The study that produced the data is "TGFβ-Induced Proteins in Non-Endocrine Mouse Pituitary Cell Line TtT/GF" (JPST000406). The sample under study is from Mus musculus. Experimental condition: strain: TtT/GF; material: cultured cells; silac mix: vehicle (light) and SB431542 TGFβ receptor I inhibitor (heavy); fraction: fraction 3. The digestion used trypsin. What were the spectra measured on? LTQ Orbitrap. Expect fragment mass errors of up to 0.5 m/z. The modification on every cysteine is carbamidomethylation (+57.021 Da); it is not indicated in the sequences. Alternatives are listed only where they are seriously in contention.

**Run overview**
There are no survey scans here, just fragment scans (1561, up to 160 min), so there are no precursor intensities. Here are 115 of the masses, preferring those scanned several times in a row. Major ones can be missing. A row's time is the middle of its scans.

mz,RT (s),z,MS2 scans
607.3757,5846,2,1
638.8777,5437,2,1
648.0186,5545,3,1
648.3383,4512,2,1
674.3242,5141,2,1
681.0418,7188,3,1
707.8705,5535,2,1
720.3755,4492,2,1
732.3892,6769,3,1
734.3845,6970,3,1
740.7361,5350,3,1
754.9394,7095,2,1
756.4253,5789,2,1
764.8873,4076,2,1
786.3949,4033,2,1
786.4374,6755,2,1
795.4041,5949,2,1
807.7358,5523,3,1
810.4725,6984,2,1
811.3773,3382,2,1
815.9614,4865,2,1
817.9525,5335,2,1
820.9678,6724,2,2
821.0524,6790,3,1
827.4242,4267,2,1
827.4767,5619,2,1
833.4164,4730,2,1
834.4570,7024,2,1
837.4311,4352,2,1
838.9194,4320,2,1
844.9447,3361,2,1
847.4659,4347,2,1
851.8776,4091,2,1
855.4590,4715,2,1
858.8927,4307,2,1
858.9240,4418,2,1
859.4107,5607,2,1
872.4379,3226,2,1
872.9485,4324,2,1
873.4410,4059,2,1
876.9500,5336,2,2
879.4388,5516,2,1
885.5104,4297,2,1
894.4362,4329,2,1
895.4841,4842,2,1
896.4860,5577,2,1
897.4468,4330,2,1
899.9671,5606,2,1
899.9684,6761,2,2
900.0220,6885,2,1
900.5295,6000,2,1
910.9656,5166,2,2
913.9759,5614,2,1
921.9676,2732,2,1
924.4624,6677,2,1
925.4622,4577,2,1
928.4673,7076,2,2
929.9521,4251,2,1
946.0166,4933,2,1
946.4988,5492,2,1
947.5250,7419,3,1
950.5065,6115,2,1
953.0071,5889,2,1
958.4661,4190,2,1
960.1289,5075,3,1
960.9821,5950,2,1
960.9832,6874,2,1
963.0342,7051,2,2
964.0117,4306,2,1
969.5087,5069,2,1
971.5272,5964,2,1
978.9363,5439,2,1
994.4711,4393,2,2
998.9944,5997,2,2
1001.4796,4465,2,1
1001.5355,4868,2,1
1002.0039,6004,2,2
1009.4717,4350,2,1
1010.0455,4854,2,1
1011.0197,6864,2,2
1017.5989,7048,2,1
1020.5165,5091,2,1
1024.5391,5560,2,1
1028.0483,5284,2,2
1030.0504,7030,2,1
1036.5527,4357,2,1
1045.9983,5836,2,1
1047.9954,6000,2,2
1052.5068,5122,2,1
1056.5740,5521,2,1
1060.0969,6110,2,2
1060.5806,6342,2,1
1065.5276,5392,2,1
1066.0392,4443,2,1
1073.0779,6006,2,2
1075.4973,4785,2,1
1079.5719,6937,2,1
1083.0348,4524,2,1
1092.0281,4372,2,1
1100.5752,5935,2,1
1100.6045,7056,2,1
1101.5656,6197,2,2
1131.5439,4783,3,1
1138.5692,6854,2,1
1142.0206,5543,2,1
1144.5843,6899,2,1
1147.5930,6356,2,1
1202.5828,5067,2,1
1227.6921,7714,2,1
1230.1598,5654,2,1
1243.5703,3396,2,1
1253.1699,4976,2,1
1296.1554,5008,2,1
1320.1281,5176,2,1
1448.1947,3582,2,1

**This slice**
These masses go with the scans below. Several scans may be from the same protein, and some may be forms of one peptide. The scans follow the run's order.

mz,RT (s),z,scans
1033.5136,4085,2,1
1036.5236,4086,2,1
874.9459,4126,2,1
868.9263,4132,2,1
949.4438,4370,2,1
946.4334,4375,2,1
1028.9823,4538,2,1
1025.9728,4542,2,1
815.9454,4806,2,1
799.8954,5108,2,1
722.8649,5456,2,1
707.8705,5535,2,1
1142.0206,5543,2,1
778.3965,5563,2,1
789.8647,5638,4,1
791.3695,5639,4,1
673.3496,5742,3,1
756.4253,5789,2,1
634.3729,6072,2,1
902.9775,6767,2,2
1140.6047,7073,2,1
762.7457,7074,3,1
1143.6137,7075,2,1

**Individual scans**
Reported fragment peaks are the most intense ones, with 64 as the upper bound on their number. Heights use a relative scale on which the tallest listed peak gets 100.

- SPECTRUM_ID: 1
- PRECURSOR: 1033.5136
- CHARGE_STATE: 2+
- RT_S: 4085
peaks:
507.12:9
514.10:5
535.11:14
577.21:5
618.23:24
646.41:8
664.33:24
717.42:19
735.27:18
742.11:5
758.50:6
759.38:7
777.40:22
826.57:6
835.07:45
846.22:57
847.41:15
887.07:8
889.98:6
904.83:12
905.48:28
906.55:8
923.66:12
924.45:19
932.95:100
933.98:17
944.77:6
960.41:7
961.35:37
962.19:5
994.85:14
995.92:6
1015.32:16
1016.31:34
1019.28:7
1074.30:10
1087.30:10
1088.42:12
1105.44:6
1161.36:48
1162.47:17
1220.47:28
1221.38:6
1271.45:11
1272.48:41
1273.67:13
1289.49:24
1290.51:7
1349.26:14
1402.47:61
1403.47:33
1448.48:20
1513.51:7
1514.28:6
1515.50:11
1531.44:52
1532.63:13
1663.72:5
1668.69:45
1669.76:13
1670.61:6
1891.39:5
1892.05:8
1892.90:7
Annotation:
  507.12 a5
  535.11 b5
  618.23 y5
  646.41 b6-H2O
  664.33 b6
  717.42 y6
  759.38 b7-H2O
  777.40 b7
  835.07 y14²⁺
  846.22 y7
  847.41 y7 isotope
  905.48 b8
  906.55 b8 isotope
  932.95 y16²⁺
  961.35 y8
  962.19 y8 isotope
  1074.30 y9
  1087.30 b10-H2O
  1088.42 b10-NH3
  1105.44 b10
  1161.36 y10
  1162.47 y10 isotope
  1220.47 b11
  1221.38 b11 isotope
  1271.45 y11-H2O
  1272.48 y11-NH3
  1273.67 y11-NH3 isotope
  1289.49 y11
  1290.51 y11 isotope
  1402.47 y12
  1403.47 y12 isotope
  1448.48 b13
  1513.51 y13-H2O
  1531.44 y13
  1663.72 b15
  1668.69 y14
  1669.76 y14 isotope
Assignment: SNPVHEIQSLDEVTNLDR (0.99)

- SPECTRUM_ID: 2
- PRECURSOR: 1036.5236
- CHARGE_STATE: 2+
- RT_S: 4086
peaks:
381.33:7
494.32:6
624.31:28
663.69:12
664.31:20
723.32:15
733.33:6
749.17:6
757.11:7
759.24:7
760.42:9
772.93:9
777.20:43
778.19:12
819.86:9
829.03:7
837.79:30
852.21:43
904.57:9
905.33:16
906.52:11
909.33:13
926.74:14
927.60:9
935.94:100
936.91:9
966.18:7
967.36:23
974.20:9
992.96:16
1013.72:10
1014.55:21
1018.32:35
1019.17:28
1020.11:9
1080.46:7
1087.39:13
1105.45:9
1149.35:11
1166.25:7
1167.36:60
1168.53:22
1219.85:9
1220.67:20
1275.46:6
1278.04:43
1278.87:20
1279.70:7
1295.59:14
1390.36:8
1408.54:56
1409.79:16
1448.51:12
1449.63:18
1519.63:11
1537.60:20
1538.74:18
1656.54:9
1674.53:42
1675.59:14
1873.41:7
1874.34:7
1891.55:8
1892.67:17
Against scan 1, the neutral mass is about 6.02 Da heavier. Recurring here: scan 1's b6, b7, b8, b10, b11 and b13. Shifted by that mass: scan 1's y5 to 624.31, y6 to 723.32, y7 to 852.21, y8 to 967.36, y9 to 1080.46.
Annotation:
  624.31 y5
  664.31 b6
  723.32 y6
  749.17 a7
  759.24 b7-H2O
  760.42 b7-NH3 or y13-H2O²⁺
  777.20 b7
  778.19 b7 isotope
  829.03 y14-H2O²⁺
  837.79 y14²⁺
  852.21 y7
  905.33 b8
  906.52 b8 isotope
  935.94 y16²⁺
  967.36 y8
  992.96 y17²⁺
  1080.46 y9
  1087.39 b10-H2O
  1105.45 b10
  1167.36 y10
  1168.53 y10 isotope
  1220.67 b11
  1295.59 y11
  1408.54 y12
  1448.51 b13
  1519.63 y13-H2O
  1537.60 y13
  1538.74 y13 isotope
  1674.53 y14
  1675.59 y14 isotope
  1891.55 b17
Assignment: SNPVHEIQSLDEVTNLDR[+6.0201] (0.99)

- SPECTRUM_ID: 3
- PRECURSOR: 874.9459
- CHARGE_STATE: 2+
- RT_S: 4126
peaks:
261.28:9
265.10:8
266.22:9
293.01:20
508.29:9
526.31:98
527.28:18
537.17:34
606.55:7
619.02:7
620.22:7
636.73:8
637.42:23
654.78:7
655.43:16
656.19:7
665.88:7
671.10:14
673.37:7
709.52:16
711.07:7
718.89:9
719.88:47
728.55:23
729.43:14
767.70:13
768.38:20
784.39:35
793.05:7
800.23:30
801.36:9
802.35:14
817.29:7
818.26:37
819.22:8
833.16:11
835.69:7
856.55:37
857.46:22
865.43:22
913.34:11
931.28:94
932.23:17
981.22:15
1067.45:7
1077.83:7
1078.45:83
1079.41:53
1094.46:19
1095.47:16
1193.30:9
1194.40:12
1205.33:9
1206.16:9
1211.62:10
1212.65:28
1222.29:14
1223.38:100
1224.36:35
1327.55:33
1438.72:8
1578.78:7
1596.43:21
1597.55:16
Annotation:
  265.10 a2
  266.22 y2
  293.01 b2
  508.29 y4-H2O
  526.31 y4
  527.28 y4 isotope
  537.17 b4
  655.43 y5
  671.10 b5
  719.88 y11-H2O²⁺
  768.38 y6
  784.39 y12-H2O²⁺
  800.23 b6-H2O
  801.36 b6-H2O isotope
  818.26 b6
  819.22 b6 isotope
  913.34 y7-H2O
  931.28 y7
  932.23 y7 isotope
  981.22 b7
  1078.45 y8
  1079.41 y8 isotope
  1094.46 b8
  1095.47 b8 isotope
  1205.33 b9-H2O
  1212.65 y9
  1223.38 b9
  1224.36 b9 isotope
  1327.55 y10
  1438.72 y11-H2O
  1578.78 b12-H2O
  1596.43 b12
  1597.55 b12 isotope
Assignment: YEEDK[+6.0201]FYLEPYLK[+6.0201] (0.99)

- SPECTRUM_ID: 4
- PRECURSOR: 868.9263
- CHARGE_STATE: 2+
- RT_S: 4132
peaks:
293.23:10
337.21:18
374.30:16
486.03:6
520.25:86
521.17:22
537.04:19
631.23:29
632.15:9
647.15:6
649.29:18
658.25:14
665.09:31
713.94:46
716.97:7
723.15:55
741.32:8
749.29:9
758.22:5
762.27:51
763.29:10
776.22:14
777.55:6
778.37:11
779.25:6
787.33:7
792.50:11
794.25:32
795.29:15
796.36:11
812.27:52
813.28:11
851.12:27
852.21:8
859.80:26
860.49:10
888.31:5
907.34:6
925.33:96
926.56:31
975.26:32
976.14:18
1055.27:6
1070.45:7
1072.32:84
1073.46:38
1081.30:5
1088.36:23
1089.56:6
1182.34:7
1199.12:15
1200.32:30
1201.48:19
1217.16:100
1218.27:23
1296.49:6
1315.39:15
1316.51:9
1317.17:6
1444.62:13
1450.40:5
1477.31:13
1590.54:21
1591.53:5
Annotation:
  520.25 y4
  521.17 y4 isotope
  537.04 b4
  631.23 y5-H2O
  647.15 b5-H2O
  649.29 y5
  658.25 y10²⁺
  665.09 b5
  713.94 y11-H2O²⁺
  723.15 y11²⁺
  762.27 y6
  763.29 y6 isotope
  778.37 y12-H2O²⁺
  787.33 y12²⁺
  794.25 b6-H2O
  795.29 b6-H2O isotope
  812.27 b6
  813.28 b6 isotope
  859.80 parent-H2O²⁺
  907.34 y7-H2O
  925.33 y7
  975.26 b7
  976.14 b7 isotope
  1055.27 y8-NH3
  1070.45 b8-H2O
  1072.32 y8
  1073.46 y8 isotope
  1088.36 b8
  1089.56 b8 isotope
  1200.32 b9-NH3
  1201.48 b9-NH3 isotope
  1296.49 b10-H2O
  1444.62 y11
  1590.54 b12
  1591.53 b12 isotope
Assignment: YEEDKFYLEPYLK (0.99)

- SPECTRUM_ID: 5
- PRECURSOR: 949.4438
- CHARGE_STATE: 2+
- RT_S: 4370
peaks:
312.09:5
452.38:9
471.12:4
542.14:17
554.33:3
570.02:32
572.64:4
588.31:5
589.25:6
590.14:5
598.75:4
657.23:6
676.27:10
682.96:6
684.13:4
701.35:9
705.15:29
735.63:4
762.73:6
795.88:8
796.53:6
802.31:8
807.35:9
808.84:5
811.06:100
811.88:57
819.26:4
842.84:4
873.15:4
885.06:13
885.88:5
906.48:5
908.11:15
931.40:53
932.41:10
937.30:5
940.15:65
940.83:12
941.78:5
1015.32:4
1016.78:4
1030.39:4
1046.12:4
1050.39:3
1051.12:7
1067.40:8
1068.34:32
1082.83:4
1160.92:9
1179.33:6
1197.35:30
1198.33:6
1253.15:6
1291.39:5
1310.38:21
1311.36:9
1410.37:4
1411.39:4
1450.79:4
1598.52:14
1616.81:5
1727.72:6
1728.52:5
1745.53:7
Annotation:
  452.38 y4
  471.12 b4-H2O
  570.02 b5-H2O
  588.31 b5
  589.25 y5
  676.27 y6
  701.35 b6
  705.15 y12²⁺
  762.73 y13²⁺
  802.31 a7 or y14-H2O²⁺
  807.35 y7
  811.06 y14²⁺
  885.06 y15²⁺
  908.11 y8
  940.15 parent-H2O²⁺
  1050.39 y9-H2O
  1068.34 y9
  1179.33 y10-H2O
  1197.35 y10
  1198.33 y10 isotope
  1291.39 b11-H2O
  1310.38 y11
  1311.36 y11 isotope
  1598.52 b14-H2O
  1616.81 b14
  1727.72 b15-H2O
  1745.53 b15
Assignment: EFPDVLECTMSHAVEK[+6.0201] (0.99)

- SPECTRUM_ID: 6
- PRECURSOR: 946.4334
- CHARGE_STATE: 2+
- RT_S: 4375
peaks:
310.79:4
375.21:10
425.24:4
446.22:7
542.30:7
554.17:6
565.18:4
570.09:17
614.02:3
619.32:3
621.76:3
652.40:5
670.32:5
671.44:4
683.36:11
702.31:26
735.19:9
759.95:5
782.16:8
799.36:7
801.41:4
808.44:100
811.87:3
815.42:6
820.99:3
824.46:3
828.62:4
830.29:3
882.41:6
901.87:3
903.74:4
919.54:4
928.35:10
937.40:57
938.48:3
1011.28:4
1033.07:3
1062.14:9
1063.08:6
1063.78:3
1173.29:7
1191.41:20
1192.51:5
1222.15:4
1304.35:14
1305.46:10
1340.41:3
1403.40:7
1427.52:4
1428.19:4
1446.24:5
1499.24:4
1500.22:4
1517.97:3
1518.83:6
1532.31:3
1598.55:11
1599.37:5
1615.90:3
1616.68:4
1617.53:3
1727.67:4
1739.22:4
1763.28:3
Compared with scan 5, the neutral mass is about 6.02 Da lighter. Shared peaks include that scan's b14. Moved by the same mass: scan 5's y4 to 446.22, y6 to 670.32, y7 to 801.41, y9 to 1062.14, y10 to 1191.41.
Annotation:
  375.21 y3
  446.22 y4
  565.18 y5-H2O
  570.09 b5-H2O
  670.32 y6
  683.36 b6-H2O
  702.31 y12²⁺
  801.41 y7
  808.44 y14²⁺
  830.29 b7
  937.40 parent-H2O²⁺
  1062.14 y9
  1063.08 y9 isotope
  1173.29 y10-H2O
  1191.41 y10
  1192.51 y10 isotope
  1304.35 y11
  1305.46 y11 isotope
  1598.55 b14-H2O or y14-NH3
  1616.68 b14
  1617.53 b14 isotope
  1727.67 b15-H2O
Assignment: EFPDVLECTMSHAVEK (0.99)

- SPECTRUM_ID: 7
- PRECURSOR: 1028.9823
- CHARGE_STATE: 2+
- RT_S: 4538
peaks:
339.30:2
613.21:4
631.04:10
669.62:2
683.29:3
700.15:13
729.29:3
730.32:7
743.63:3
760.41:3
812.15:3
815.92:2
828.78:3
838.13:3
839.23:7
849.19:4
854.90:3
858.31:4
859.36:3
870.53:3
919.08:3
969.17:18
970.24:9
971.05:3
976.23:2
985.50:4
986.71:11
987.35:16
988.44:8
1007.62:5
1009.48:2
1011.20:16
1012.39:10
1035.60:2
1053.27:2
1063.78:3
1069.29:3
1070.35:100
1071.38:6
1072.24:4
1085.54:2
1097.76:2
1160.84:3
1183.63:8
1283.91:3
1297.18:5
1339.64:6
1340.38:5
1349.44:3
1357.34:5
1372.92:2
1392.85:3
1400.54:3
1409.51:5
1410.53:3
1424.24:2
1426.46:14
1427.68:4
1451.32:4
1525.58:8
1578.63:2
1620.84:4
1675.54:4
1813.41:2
Annotation:
  631.04 b6
  700.15 y6
  969.17 b9-H2O
  970.24 b9-H2O isotope
  987.35 b9
  988.44 b9 isotope
  1053.27 y9-NH3
  1070.35 y9
  1071.38 y9 isotope
  1339.64 b12-H2O
  1340.38 b12-NH3
  1357.34 b12
  1409.51 y12-NH3
  1410.53 y12-NH3 isotope
  1426.46 y12
  1525.58 y13
  1675.54 b15
Assignment: EAMSLVENLPCISCASNR[+6.0201] (0.90)

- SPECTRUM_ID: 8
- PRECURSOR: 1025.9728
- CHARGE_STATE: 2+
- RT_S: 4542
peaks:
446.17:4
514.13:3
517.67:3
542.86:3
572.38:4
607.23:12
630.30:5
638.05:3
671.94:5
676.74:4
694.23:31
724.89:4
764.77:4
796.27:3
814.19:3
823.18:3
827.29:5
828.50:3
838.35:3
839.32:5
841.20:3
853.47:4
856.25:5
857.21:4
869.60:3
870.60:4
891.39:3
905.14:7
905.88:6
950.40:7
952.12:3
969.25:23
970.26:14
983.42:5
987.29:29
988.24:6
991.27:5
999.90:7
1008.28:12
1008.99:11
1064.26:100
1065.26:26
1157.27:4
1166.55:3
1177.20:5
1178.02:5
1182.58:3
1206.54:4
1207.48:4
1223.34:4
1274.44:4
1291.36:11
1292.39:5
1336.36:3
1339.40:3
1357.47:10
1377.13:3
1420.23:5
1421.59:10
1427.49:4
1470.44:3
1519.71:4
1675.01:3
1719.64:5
Against scan 7, this peptide measures about 6.02 Da lighter. Shared peaks include that scan's b9 and b12. Moved by the same mass: scan 7's y6 to 694.23, y9 to 1064.26, y13 to 1519.71.
Annotation:
  514.13 b5-H2O
  607.23 y5
  694.23 y6
  856.25 b8-H2O
  969.25 b9-H2O
  987.29 b9
  988.24 b9 isotope
  1064.26 y9
  1065.26 y9 isotope
  1274.44 y11-NH3
  1291.36 y11
  1292.39 y11 isotope
  1339.40 b12-H2O
  1357.47 b12
  1427.49 b13-NH3
  1519.71 y13
  1719.64 y15
Assignment: EAMSLVENLPCISCASNR (0.90)

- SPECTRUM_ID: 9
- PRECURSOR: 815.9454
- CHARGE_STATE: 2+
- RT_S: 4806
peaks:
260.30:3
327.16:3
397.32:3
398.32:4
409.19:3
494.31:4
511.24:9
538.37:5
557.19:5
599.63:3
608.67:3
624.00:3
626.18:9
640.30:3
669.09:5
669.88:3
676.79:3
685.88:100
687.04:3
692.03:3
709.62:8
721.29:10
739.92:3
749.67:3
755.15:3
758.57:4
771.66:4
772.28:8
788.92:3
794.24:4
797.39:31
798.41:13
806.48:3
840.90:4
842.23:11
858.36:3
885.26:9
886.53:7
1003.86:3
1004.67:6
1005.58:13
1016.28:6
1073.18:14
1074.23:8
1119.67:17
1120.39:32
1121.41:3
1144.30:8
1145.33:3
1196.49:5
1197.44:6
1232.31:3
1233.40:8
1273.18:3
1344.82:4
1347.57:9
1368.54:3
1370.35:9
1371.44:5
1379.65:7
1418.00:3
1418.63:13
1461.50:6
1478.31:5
Annotation:
  398.32 b4
  511.24 b5
  626.18 b6
  640.30 y5
  709.62 y12²⁺
  755.15 y6
  772.28 b7-NH3
  842.23 y7
  858.36 b8-H2O
  1005.58 y8
  1120.39 y9
  1233.40 y10
  1347.57 y11
  1379.65 b12
  1418.63 y12
  1461.50 b13-NH3
Assignment: VIANLDYSDFQIVK[+6.0201] (0.99)

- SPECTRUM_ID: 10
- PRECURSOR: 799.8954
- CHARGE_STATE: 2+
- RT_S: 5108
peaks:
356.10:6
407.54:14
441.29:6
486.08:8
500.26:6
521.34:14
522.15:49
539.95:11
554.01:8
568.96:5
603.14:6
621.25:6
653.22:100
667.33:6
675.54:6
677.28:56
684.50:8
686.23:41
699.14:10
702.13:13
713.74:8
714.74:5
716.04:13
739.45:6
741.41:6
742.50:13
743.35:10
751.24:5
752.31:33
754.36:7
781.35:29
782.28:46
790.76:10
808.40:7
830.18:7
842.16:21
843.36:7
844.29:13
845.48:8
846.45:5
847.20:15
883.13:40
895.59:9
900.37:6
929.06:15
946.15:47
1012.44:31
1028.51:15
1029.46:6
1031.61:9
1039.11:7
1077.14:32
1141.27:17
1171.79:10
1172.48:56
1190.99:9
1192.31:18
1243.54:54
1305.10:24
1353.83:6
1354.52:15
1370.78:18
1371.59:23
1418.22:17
Annotation:
  356.10 b3
  522.15 y4
  568.96 b5-H2O
  653.22 y5
  686.23 y11²⁺
  699.14 b6-NH3
  716.04 b6
  752.31 y6
  790.76 parent-H2O²⁺
  830.18 b7-NH3
  847.20 b7
  883.13 y7
  946.15 b8
  1012.44 y8
  1077.14 b9
  1172.48 y9
  1192.31 b10
  1243.54 y10
  1354.52 y11-NH3
  1371.59 y11
Assignment: VQQACEMVMDILR[+6.0201] (0.99)

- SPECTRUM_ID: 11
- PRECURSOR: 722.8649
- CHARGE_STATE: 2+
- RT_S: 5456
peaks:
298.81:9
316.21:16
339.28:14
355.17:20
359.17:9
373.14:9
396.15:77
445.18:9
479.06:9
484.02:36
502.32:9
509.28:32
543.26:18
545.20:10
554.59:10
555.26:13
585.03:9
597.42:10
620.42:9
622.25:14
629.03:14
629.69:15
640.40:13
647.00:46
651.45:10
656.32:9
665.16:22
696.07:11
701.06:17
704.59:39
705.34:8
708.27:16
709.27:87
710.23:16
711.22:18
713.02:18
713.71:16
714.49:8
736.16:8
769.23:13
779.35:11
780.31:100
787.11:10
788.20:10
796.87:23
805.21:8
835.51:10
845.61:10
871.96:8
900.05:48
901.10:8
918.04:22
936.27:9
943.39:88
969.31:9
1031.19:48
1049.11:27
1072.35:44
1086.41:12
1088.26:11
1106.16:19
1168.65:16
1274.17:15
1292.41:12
Annotation:
  339.28 y2
  355.17 y6²⁺ or b3-H2O
  373.14 b3
  396.15 y3
  484.02 b4-H2O
  509.28 y4
  622.25 y5
  629.69 y10²⁺
  647.00 b5-H2O
  665.16 b5
  709.27 y6
  710.23 y6 isotope
  713.71 parent-H2O²⁺
  736.16 b6
  780.31 y7
  805.21 b7-H2O
  936.27 b8
  943.39 y8
  1031.19 b9-H2O
  1072.35 y9
  1088.26 b10-H2O
  1292.41 b11
Assignment: EGWEYASLIGWK[+6.0201] (0.99)

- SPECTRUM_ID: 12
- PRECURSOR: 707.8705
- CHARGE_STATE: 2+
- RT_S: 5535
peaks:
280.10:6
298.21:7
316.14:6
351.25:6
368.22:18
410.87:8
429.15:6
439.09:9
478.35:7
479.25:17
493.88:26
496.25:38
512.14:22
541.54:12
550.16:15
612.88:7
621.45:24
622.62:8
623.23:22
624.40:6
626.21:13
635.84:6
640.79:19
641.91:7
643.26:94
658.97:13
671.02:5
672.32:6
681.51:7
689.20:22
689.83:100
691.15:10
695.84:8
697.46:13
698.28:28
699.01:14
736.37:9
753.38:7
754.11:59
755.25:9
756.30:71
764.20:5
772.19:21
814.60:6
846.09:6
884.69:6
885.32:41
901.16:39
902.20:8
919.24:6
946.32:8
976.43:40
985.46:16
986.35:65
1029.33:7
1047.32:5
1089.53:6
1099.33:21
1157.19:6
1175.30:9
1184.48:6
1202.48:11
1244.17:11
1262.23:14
Annotation:
  316.14 b2
  368.22 y3
  410.87 b3-H2O
  429.15 b3
  479.25 y4-NH3
  493.88 y8²⁺
  496.25 y4
  512.14 b4-H2O
  550.16 y9²⁺
  626.21 y5-NH3
  643.26 y5
  658.97 b5
  699.01 parent-H2O²⁺
  754.11 b6-H2O
  755.25 b6-H2O isotope
  756.30 y6
  772.19 b6
  885.32 y7
  919.24 b7
  986.35 y8
  1029.33 b8-H2O
  1047.32 b8
  1099.33 y9
  1175.30 b9
  1262.23 b10
Assignment: EWLTELFQQSK[+6.0201] (0.99)

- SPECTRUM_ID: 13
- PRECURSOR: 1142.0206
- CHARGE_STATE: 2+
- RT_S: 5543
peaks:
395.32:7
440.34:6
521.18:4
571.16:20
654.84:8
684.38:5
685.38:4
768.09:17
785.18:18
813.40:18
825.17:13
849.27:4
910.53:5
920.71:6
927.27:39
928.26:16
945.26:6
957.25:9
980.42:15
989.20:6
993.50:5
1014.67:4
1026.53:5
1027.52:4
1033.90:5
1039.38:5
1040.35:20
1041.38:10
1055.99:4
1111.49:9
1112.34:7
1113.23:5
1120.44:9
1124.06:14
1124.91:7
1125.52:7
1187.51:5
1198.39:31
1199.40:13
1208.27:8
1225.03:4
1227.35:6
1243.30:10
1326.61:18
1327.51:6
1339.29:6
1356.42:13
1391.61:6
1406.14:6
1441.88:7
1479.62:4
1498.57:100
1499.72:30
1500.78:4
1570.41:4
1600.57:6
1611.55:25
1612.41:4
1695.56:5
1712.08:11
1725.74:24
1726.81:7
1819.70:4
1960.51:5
Annotation:
  571.16 y4
  684.38 y5
  768.09 b6-NH3
  785.18 b6
  813.40 y6
  825.17 b7-NH3
  927.27 y7
  928.26 y7 isotope
  957.25 b8
  980.42 y17²⁺
  1040.35 y8
  1041.38 y8 isotope
  1111.49 y9
  1112.34 y9 isotope
  1198.39 y10
  1199.40 y10 isotope
  1243.30 b11
  1326.61 y11
  1327.51 y11 isotope
  1356.42 b12
  1498.57 y13
  1499.72 y13 isotope
  1611.55 y14
  1612.41 y14 isotope
  1695.56 b15-NH3
  1725.74 y15
  1726.81 y15 isotope
Assignment: YCAYNIGDQSAINELMQMR[+6.0201] (0.99)

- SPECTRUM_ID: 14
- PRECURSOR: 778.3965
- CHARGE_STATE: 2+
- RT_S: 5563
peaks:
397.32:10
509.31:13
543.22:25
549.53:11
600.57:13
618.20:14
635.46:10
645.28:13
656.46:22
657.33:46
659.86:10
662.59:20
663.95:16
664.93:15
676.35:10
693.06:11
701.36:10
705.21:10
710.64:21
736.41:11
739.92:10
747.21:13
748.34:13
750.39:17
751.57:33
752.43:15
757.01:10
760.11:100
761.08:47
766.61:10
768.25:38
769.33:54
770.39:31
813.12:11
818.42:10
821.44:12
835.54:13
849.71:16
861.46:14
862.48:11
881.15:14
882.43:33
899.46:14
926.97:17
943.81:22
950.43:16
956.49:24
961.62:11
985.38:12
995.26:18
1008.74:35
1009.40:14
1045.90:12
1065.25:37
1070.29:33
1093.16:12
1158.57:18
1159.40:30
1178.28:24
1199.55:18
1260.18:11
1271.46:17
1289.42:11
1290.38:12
Annotation:
  543.22 y4
  657.33 y5
  768.25 b6-H2O
  769.33 parent-H2O²⁺
  770.39 y6
  899.46 b7
  956.49 y7
  985.38 a8
  1158.57 b9-H2O
  1199.55 y9
  1271.46 b10-H2O
Assignment: ENLENWLNYLNK[+6.0201] (0.99)

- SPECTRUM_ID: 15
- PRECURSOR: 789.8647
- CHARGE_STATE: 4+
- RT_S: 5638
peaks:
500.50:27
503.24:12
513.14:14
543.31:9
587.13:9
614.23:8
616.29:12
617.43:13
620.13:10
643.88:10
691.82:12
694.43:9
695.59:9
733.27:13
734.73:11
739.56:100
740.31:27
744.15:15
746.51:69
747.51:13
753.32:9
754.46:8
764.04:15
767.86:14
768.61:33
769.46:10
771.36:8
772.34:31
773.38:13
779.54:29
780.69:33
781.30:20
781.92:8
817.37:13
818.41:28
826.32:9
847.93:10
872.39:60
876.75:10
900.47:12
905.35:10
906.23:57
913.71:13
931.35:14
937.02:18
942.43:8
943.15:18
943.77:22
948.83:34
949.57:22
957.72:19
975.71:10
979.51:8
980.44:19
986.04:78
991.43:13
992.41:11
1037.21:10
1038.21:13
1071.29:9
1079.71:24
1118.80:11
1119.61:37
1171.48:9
Annotation:
  503.24 y5
  543.31 b5
  616.29 y6
  746.51 y19³⁺
  753.32 y7
  768.61 y14²⁺
  826.32 y15²⁺
  872.39 y22³⁺
  900.47 y8
  906.23 y23³⁺
  957.72 y17²⁺
  1079.71 b18²⁺
  1171.48 y11
Assignment: SPQETYDVYCYVDHLDGDVFHITAPSK (0.99)

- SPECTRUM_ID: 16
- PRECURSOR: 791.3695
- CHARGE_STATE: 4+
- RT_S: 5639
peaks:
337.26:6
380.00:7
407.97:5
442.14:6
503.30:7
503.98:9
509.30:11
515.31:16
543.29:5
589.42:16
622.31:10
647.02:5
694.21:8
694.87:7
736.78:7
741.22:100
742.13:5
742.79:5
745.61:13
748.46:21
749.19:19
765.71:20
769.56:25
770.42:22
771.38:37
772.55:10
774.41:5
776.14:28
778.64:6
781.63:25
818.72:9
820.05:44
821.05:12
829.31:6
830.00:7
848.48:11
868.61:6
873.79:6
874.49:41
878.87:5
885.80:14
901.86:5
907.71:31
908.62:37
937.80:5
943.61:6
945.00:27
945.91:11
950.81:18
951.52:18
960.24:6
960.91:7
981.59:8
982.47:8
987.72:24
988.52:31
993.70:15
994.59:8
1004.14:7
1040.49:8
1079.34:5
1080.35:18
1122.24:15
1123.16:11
Against scan 15, the neutral mass is about 6.02 Da heavier. The peaks in common include scan 15's b5 and b18²⁺. Shifted by that mass, divided by the ion's charge: scan 15's y5 to 509.30, y6 to 622.31, y19³⁺ to 748.46, y22³⁺ to 874.49.
Annotation:
  337.26 y3
  442.14 b4
  503.30 y9²⁺
  509.30 y5
  515.31 y14³⁺ or a5
  543.29 b5
  589.42 y11²⁺
  622.31 y6
  647.02 y12²⁺
  748.46 y19³⁺
  781.63 y20³⁺
  820.05 y21³⁺
  874.49 y22³⁺
  878.87 y16²⁺
  907.71 y23³⁺
  988.52 y9-NH3
  993.70 b16²⁺ or y25³⁺
  1040.49 y18²⁺
  1079.34 b18²⁺
  1122.24 y19²⁺
Assignment: SPQETYDVYCYVDHLDGDVFHITAPSK[+6.0201] (0.99)

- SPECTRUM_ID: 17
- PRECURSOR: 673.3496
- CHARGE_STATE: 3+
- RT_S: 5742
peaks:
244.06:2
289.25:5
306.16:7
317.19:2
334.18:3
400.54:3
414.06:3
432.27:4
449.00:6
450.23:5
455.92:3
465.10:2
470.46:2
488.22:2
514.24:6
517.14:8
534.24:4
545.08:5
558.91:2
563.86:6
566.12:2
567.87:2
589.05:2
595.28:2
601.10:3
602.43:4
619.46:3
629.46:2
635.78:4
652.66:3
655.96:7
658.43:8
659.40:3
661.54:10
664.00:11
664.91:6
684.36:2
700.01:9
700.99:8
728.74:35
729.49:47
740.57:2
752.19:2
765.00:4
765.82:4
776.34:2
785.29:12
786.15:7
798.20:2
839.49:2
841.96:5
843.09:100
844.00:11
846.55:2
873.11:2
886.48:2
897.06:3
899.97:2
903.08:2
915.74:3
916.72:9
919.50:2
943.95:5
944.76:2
Annotation:
  306.16 a2
  488.22 y4
  514.24 y9²⁺
  563.86 y10²⁺
  619.46 b5
  684.36 y6
  728.74 y13²⁺
  785.29 y14²⁺
  843.09 y15²⁺
  916.72 y16²⁺
Assignment: WFDIGCLVVEDPVHGIR[+6.0201] (0.99)

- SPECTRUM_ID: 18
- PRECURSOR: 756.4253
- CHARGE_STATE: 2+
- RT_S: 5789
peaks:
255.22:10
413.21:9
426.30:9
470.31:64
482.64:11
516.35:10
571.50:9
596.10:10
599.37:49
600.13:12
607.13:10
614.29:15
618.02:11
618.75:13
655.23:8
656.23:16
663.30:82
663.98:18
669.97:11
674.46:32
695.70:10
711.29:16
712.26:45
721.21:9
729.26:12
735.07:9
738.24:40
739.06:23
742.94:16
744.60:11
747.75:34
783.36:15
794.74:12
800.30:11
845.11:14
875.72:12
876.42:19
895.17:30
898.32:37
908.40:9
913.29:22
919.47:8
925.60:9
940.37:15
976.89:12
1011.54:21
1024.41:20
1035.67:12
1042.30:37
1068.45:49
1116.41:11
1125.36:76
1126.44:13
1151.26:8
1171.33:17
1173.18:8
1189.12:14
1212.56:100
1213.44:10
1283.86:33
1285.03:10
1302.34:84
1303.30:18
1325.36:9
Annotation:
  470.31 y4
  596.10 b7-H2O
  599.37 y5
  614.29 b7
  663.30 y13²⁺
  711.29 b8-H2O
  712.26 y6
  729.26 b8
  747.75 parent-H2O²⁺
  783.36 y7
  800.30 b9
  898.32 y8
  913.29 b10
  1011.54 y9
  1024.41 b11-H2O
  1042.30 b11
  1068.45 y10
  1125.36 y11
  1126.44 y11 isotope
  1171.33 b12-H2O
  1212.56 y12
  1213.44 y12 isotope
  1302.34 b13
  1303.30 b13 isotope
  1325.36 y13
Assignment: SVISGGLDALEFIGK[+6.0201] (0.99)

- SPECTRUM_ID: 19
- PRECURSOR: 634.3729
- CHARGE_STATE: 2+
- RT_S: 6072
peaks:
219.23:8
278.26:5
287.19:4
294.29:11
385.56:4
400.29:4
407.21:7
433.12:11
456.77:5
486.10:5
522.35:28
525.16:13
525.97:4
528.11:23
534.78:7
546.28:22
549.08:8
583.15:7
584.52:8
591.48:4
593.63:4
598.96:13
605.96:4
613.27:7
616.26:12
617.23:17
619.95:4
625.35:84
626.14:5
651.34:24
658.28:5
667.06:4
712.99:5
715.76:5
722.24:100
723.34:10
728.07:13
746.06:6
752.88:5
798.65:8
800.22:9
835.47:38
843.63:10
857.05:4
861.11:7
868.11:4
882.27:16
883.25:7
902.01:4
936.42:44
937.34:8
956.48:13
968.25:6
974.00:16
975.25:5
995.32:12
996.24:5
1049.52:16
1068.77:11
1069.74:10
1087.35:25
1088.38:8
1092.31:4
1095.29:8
Annotation:
  219.23 b2
  294.29 y2
  407.21 y3
  433.12 b4
  522.35 y4
  525.16 y9²⁺
  528.11 b5-H2O
  546.28 b5
  598.96 y10²⁺
  617.23 b6
  625.35 parent-H2O²⁺
  651.34 y5
  722.24 y6
  723.34 y6 isotope
  835.47 y7
  936.42 y8
  937.34 y8 isotope
  956.48 b9-H2O
  1049.52 y9
  1087.35 b10
  1088.38 b10 isotope
Assignment: AFLTLAEDILR[+6.0201] (0.99)

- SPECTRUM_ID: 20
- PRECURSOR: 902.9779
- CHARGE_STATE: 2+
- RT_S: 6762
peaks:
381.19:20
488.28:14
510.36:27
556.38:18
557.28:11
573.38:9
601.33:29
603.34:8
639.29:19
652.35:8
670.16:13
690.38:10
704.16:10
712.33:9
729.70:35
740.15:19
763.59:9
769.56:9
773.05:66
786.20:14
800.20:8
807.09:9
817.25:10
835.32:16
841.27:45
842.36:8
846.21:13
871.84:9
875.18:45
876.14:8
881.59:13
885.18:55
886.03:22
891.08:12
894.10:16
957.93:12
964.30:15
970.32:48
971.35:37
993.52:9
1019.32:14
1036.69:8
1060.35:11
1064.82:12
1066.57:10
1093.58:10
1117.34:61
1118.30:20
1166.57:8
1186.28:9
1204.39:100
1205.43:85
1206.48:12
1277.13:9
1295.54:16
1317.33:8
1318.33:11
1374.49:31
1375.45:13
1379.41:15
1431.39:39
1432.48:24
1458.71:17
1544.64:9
Annotation:
  601.33 b5
  670.16 b6-H2O or y6-NH3
  786.20 y7
  817.25 b7-H2O
  835.32 b7
  894.10 parent-H2O²⁺
  970.32 y9
  971.35 y9 isotope
  1019.32 b9
  1117.34 y10
  1204.39 y11
  1205.43 y11 isotope
  1317.33 y12
Assignment: RAMELSFALVNGNNIR (0.90)

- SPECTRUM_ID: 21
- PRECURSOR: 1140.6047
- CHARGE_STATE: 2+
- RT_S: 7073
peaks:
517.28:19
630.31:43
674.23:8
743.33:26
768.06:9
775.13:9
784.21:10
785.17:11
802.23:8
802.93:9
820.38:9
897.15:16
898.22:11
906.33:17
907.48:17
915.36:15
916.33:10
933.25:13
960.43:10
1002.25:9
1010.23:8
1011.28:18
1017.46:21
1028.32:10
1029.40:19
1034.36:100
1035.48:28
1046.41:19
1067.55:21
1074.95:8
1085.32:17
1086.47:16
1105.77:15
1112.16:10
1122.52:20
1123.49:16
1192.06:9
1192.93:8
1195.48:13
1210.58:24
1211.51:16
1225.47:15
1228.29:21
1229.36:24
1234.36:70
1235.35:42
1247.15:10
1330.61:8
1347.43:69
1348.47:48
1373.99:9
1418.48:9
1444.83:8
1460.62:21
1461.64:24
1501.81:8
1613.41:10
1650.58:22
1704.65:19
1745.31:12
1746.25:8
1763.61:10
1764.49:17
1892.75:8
Annotation:
  517.28 y4
  630.31 y5
  743.33 y6
  802.23 b8-H2O
  802.93 b8-NH3
  820.38 b8
  906.33 y7
  915.36 b9-H2O
  933.25 b9
  1017.46 y8-NH3
  1028.32 b10-H2O
  1029.40 b10-NH3
  1034.36 y8
  1035.48 y8 isotope
  1046.41 b10
  1228.29 b12-H2O
  1229.36 b12-NH3
  1234.36 y10
  1235.35 y10 isotope
  1330.61 y11-NH3
  1347.43 y11
  1348.47 y11 isotope
  1460.62 y12
  1650.58 b15
  1763.61 b16
  1892.75 b17
Assignment: TTGSTENEILTVQYLLEQIK (0.99)

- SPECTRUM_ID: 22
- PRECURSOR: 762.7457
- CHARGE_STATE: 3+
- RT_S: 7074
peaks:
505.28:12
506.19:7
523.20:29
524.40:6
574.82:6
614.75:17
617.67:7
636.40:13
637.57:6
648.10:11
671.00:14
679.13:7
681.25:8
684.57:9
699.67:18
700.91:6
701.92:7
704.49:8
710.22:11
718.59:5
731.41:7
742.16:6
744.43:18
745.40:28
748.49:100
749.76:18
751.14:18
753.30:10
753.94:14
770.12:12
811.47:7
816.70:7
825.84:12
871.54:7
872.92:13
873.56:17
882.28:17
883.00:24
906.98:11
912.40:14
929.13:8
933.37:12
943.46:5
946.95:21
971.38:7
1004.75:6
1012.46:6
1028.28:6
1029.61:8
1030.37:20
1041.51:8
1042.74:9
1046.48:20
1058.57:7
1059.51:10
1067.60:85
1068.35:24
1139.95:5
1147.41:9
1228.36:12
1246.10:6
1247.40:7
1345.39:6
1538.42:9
Compared with scan 21, this peptide measures about 6.02 Da heavier. Shared peaks include that scan's b9 and b10. Shifted by that mass: that scan's y4 to 523.20, y5 to 636.40, y7 to 912.40.
Annotation:
  505.28 y4-H2O
  523.20 y4
  614.75 b12-H2O²⁺
  636.40 y5
  637.57 y5 isotope
  731.41 y6-H2O
  825.84 b15²⁺
  873.56 b16-H2O²⁺
  882.28 b16²⁺
  912.40 y7
  933.37 b9
  946.95 b17²⁺
  1042.74 y18²⁺
  1046.48 b10
  1058.57 b19-H2O²⁺
  1067.60 b19²⁺
  1147.41 b11
Assignment: TTGSTENEILTVQYLLEQIK[+6.0201] (0.90)

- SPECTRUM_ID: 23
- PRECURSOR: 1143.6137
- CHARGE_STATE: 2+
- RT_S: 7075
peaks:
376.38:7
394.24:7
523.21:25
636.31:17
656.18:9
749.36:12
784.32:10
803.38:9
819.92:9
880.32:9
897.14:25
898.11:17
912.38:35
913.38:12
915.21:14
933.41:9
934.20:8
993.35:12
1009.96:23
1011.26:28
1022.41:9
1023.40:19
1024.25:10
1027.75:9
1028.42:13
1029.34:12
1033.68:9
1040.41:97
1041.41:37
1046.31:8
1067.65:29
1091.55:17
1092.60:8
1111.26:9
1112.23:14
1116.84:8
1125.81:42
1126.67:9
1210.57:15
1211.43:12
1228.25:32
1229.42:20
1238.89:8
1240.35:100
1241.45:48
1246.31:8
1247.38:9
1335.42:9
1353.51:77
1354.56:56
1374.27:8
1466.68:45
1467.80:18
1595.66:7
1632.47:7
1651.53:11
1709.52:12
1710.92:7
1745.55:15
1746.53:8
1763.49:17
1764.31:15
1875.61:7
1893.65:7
The same neutral mass as scan 22, at another charge and at about the same time. Shared peaks include that scan's b9, b10, y4, y5 and y7.
Annotation:
  394.24 y3
  523.21 y4
  636.31 y5
  749.36 y6
  819.92 b8
  912.38 y7
  913.38 y7 isotope
  915.21 b9-H2O
  933.41 b9
  1022.41 y8-H2O
  1023.40 y8-NH3
  1024.25 y8-NH3 isotope
  1028.42 b10-H2O
  1040.41 y8
  1041.41 y8 isotope
  1046.31 b10
  1240.35 y10
  1241.45 y10 isotope
  1246.31 b12
  1353.51 y11
  1354.56 y11 isotope
  1374.27 b13
  1466.68 y12
  1467.80 y12 isotope
  1595.66 y13
  1632.47 b15-H2O
  1763.49 b16
  1764.31 b16 isotope
  1875.61 b17-NH3
Assignment: TTGSTENEILTVQYLLEQIK[+6.0201] (0.99)

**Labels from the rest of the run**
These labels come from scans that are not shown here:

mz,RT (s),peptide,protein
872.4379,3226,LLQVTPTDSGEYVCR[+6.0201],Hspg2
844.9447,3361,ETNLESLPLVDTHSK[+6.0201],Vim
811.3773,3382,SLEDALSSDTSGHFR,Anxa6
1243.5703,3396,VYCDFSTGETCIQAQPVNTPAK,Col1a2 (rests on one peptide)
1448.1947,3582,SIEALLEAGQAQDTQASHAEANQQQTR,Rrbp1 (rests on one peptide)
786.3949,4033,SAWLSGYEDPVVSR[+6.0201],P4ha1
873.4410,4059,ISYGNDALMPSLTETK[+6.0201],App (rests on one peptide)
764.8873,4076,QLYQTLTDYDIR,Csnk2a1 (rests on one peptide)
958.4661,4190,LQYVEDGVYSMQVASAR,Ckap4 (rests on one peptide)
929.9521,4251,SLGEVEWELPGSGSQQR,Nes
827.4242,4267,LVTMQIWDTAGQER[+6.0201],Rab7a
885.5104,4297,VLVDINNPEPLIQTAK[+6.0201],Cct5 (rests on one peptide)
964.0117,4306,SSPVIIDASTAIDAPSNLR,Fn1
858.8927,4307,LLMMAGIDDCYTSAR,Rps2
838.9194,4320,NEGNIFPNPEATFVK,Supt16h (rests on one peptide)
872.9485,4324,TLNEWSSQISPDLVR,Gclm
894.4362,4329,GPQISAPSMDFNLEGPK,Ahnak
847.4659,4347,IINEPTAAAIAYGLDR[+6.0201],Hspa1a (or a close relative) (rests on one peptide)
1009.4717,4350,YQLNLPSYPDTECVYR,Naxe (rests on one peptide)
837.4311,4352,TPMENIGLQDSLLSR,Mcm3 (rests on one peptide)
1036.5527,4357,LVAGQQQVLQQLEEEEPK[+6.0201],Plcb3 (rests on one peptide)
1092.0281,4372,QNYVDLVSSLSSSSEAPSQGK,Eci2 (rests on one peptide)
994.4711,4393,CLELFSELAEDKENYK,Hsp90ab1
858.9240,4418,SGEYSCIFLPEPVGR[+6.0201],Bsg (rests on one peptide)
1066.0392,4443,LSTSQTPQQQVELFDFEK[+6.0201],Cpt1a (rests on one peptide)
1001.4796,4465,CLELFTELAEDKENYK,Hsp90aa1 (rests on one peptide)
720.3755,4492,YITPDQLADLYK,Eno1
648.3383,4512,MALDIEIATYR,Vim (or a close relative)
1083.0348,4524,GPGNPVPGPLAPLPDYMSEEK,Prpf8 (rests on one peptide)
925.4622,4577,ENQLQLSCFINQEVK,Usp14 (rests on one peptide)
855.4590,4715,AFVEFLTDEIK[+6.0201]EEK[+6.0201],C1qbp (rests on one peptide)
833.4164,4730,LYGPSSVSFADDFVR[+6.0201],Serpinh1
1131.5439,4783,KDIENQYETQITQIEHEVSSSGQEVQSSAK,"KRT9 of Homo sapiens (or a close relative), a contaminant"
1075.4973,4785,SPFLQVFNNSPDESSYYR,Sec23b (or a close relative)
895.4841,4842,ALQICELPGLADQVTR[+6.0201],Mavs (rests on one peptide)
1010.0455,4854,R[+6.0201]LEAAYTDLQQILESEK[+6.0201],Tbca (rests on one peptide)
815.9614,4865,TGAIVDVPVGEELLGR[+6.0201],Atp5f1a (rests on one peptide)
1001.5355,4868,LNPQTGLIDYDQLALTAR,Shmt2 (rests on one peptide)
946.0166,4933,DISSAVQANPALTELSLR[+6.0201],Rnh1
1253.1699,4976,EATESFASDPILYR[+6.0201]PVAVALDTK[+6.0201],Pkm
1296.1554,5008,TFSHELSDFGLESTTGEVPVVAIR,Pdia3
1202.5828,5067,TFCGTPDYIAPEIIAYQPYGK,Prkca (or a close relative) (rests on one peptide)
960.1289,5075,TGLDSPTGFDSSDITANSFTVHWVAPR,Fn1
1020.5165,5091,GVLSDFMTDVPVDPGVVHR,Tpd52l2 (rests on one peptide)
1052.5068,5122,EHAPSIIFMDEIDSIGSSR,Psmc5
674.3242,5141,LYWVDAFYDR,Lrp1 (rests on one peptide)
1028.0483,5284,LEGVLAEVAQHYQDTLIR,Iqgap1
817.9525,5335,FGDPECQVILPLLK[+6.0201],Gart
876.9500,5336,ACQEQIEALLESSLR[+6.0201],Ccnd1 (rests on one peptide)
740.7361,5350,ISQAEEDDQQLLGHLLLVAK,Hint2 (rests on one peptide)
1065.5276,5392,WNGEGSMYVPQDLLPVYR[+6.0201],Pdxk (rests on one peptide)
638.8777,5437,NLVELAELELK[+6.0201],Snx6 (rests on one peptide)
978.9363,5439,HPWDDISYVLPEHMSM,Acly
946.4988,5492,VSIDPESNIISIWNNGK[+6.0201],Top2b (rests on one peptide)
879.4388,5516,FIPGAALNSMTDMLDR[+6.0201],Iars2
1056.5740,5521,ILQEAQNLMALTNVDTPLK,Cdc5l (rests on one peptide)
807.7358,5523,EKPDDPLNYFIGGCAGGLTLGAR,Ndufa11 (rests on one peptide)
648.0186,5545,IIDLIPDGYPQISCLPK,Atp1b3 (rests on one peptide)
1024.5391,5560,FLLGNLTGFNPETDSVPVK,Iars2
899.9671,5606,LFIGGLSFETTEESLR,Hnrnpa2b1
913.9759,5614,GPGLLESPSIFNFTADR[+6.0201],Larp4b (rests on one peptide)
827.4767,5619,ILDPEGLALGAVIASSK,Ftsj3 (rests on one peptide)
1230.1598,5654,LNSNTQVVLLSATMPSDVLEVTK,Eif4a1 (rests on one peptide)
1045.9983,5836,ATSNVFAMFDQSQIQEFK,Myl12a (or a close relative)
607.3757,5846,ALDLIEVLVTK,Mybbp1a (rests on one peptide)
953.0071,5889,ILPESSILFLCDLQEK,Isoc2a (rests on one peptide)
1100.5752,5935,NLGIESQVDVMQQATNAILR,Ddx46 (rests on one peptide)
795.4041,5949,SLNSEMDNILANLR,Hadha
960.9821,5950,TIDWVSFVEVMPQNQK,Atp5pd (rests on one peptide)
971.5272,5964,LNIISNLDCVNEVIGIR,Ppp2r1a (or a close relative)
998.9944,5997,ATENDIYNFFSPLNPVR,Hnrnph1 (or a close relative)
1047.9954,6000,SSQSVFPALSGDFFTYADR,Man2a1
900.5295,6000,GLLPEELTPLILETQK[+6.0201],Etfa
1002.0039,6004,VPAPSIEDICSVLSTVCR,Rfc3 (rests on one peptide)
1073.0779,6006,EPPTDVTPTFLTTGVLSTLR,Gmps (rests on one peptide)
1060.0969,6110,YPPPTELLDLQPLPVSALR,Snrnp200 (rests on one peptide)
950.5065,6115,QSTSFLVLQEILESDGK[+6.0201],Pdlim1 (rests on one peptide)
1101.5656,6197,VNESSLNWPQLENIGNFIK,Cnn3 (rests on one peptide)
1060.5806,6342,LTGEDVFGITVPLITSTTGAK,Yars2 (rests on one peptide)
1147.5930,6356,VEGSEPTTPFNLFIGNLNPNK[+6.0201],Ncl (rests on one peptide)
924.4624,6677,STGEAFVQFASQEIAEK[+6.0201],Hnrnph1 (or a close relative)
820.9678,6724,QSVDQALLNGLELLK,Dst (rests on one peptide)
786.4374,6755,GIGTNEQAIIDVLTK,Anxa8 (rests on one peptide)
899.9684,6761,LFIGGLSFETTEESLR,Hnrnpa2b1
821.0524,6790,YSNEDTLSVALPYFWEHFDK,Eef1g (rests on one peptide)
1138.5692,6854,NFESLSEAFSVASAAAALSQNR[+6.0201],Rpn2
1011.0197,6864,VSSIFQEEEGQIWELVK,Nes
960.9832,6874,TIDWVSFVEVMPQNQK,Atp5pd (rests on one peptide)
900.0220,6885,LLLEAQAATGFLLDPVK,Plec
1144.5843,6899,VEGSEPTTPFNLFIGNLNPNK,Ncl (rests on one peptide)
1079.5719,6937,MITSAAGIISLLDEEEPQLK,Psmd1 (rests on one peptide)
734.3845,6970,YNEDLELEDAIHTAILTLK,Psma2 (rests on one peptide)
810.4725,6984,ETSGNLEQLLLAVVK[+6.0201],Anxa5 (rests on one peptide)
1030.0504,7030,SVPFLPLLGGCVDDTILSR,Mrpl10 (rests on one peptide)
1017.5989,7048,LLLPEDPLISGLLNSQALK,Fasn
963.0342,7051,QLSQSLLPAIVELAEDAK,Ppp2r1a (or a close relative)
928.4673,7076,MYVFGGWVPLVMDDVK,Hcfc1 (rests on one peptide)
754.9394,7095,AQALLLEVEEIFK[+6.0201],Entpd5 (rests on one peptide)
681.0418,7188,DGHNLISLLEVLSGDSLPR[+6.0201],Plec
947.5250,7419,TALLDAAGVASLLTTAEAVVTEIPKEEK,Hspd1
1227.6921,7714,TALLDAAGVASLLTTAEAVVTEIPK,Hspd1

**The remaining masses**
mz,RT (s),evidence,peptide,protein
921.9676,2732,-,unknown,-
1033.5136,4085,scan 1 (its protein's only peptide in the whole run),SNPVHEIQSLDEVTNLDR,Erp44 (rests on one peptide)
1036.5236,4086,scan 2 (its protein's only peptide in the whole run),SNPVHEIQSLDEVTNLDR[+6.0201],Erp44 (rests on one peptide)
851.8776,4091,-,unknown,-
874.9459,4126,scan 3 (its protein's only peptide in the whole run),YEEDK[+6.0201]FYLEPYLK[+6.0201],Uqcrb (rests on one peptide)
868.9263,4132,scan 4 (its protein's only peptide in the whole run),YEEDKFYLEPYLK,Uqcrb (rests on one peptide)
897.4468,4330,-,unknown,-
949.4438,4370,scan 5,EFPDVLECTMSHAVEK[+6.0201],Gclm
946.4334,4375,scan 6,EFPDVLECTMSHAVEK,Gclm
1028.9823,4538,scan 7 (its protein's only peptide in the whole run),EAMSLVENLPCISCASNR[+6.0201],Plxnb2 (rests on one peptide)
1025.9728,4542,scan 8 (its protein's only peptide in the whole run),EAMSLVENLPCISCASNR,Plxnb2 (rests on one peptide)
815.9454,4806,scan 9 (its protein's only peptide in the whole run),VIANLDYSDFQIVK[+6.0201],Acyp1 (rests on one peptide)
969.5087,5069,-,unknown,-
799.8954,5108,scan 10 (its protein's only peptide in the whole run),VQQACEMVMDILR[+6.0201],Khsrp (rests on one peptide)
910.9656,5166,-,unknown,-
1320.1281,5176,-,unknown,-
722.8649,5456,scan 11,EGWEYASLIGWK[+6.0201],Myof
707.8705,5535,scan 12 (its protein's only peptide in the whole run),EWLTELFQQSK[+6.0201],Eif4g2 (rests on one peptide)
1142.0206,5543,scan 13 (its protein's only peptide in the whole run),YCAYNIGDQSAINELMQMR[+6.0201],Srp68 (rests on one peptide)
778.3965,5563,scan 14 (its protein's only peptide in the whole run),ENLENWLNYLNK[+6.0201],Gnl3 (rests on one peptide)
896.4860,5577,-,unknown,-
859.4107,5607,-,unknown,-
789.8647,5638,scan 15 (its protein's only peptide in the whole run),SPQETYDVYCYVDHLDGDVFHITAPSK,Vcan (rests on one peptide)
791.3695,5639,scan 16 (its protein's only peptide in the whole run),SPQETYDVYCYVDHLDGDVFHITAPSK[+6.0201],Vcan (rests on one peptide)
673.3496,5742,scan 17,WFDIGCLVVEDPVHGIR[+6.0201],Prrc1
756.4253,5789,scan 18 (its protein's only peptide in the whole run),SVISGGLDALEFIGK[+6.0201],Fam114a2 (rests on one peptide)
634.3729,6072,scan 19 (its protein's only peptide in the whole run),AFLTLAEDILR[+6.0201],Rab10 (rests on one peptide)
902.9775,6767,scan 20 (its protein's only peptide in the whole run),RAMELSFALVNGNNIR,Ap1g1 (rests on one peptide)
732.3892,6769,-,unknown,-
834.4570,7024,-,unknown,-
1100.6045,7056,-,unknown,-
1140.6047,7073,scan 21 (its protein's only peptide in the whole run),TTGSTENEILTVQYLLEQIK,Ermp1 (rests on one peptide)
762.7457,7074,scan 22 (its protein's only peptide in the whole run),TTGSTENEILTVQYLLEQIK[+6.0201],Ermp1 (rests on one peptide)
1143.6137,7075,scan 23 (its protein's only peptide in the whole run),TTGSTENEILTVQYLLEQIK[+6.0201],Ermp1 (rests on one peptide)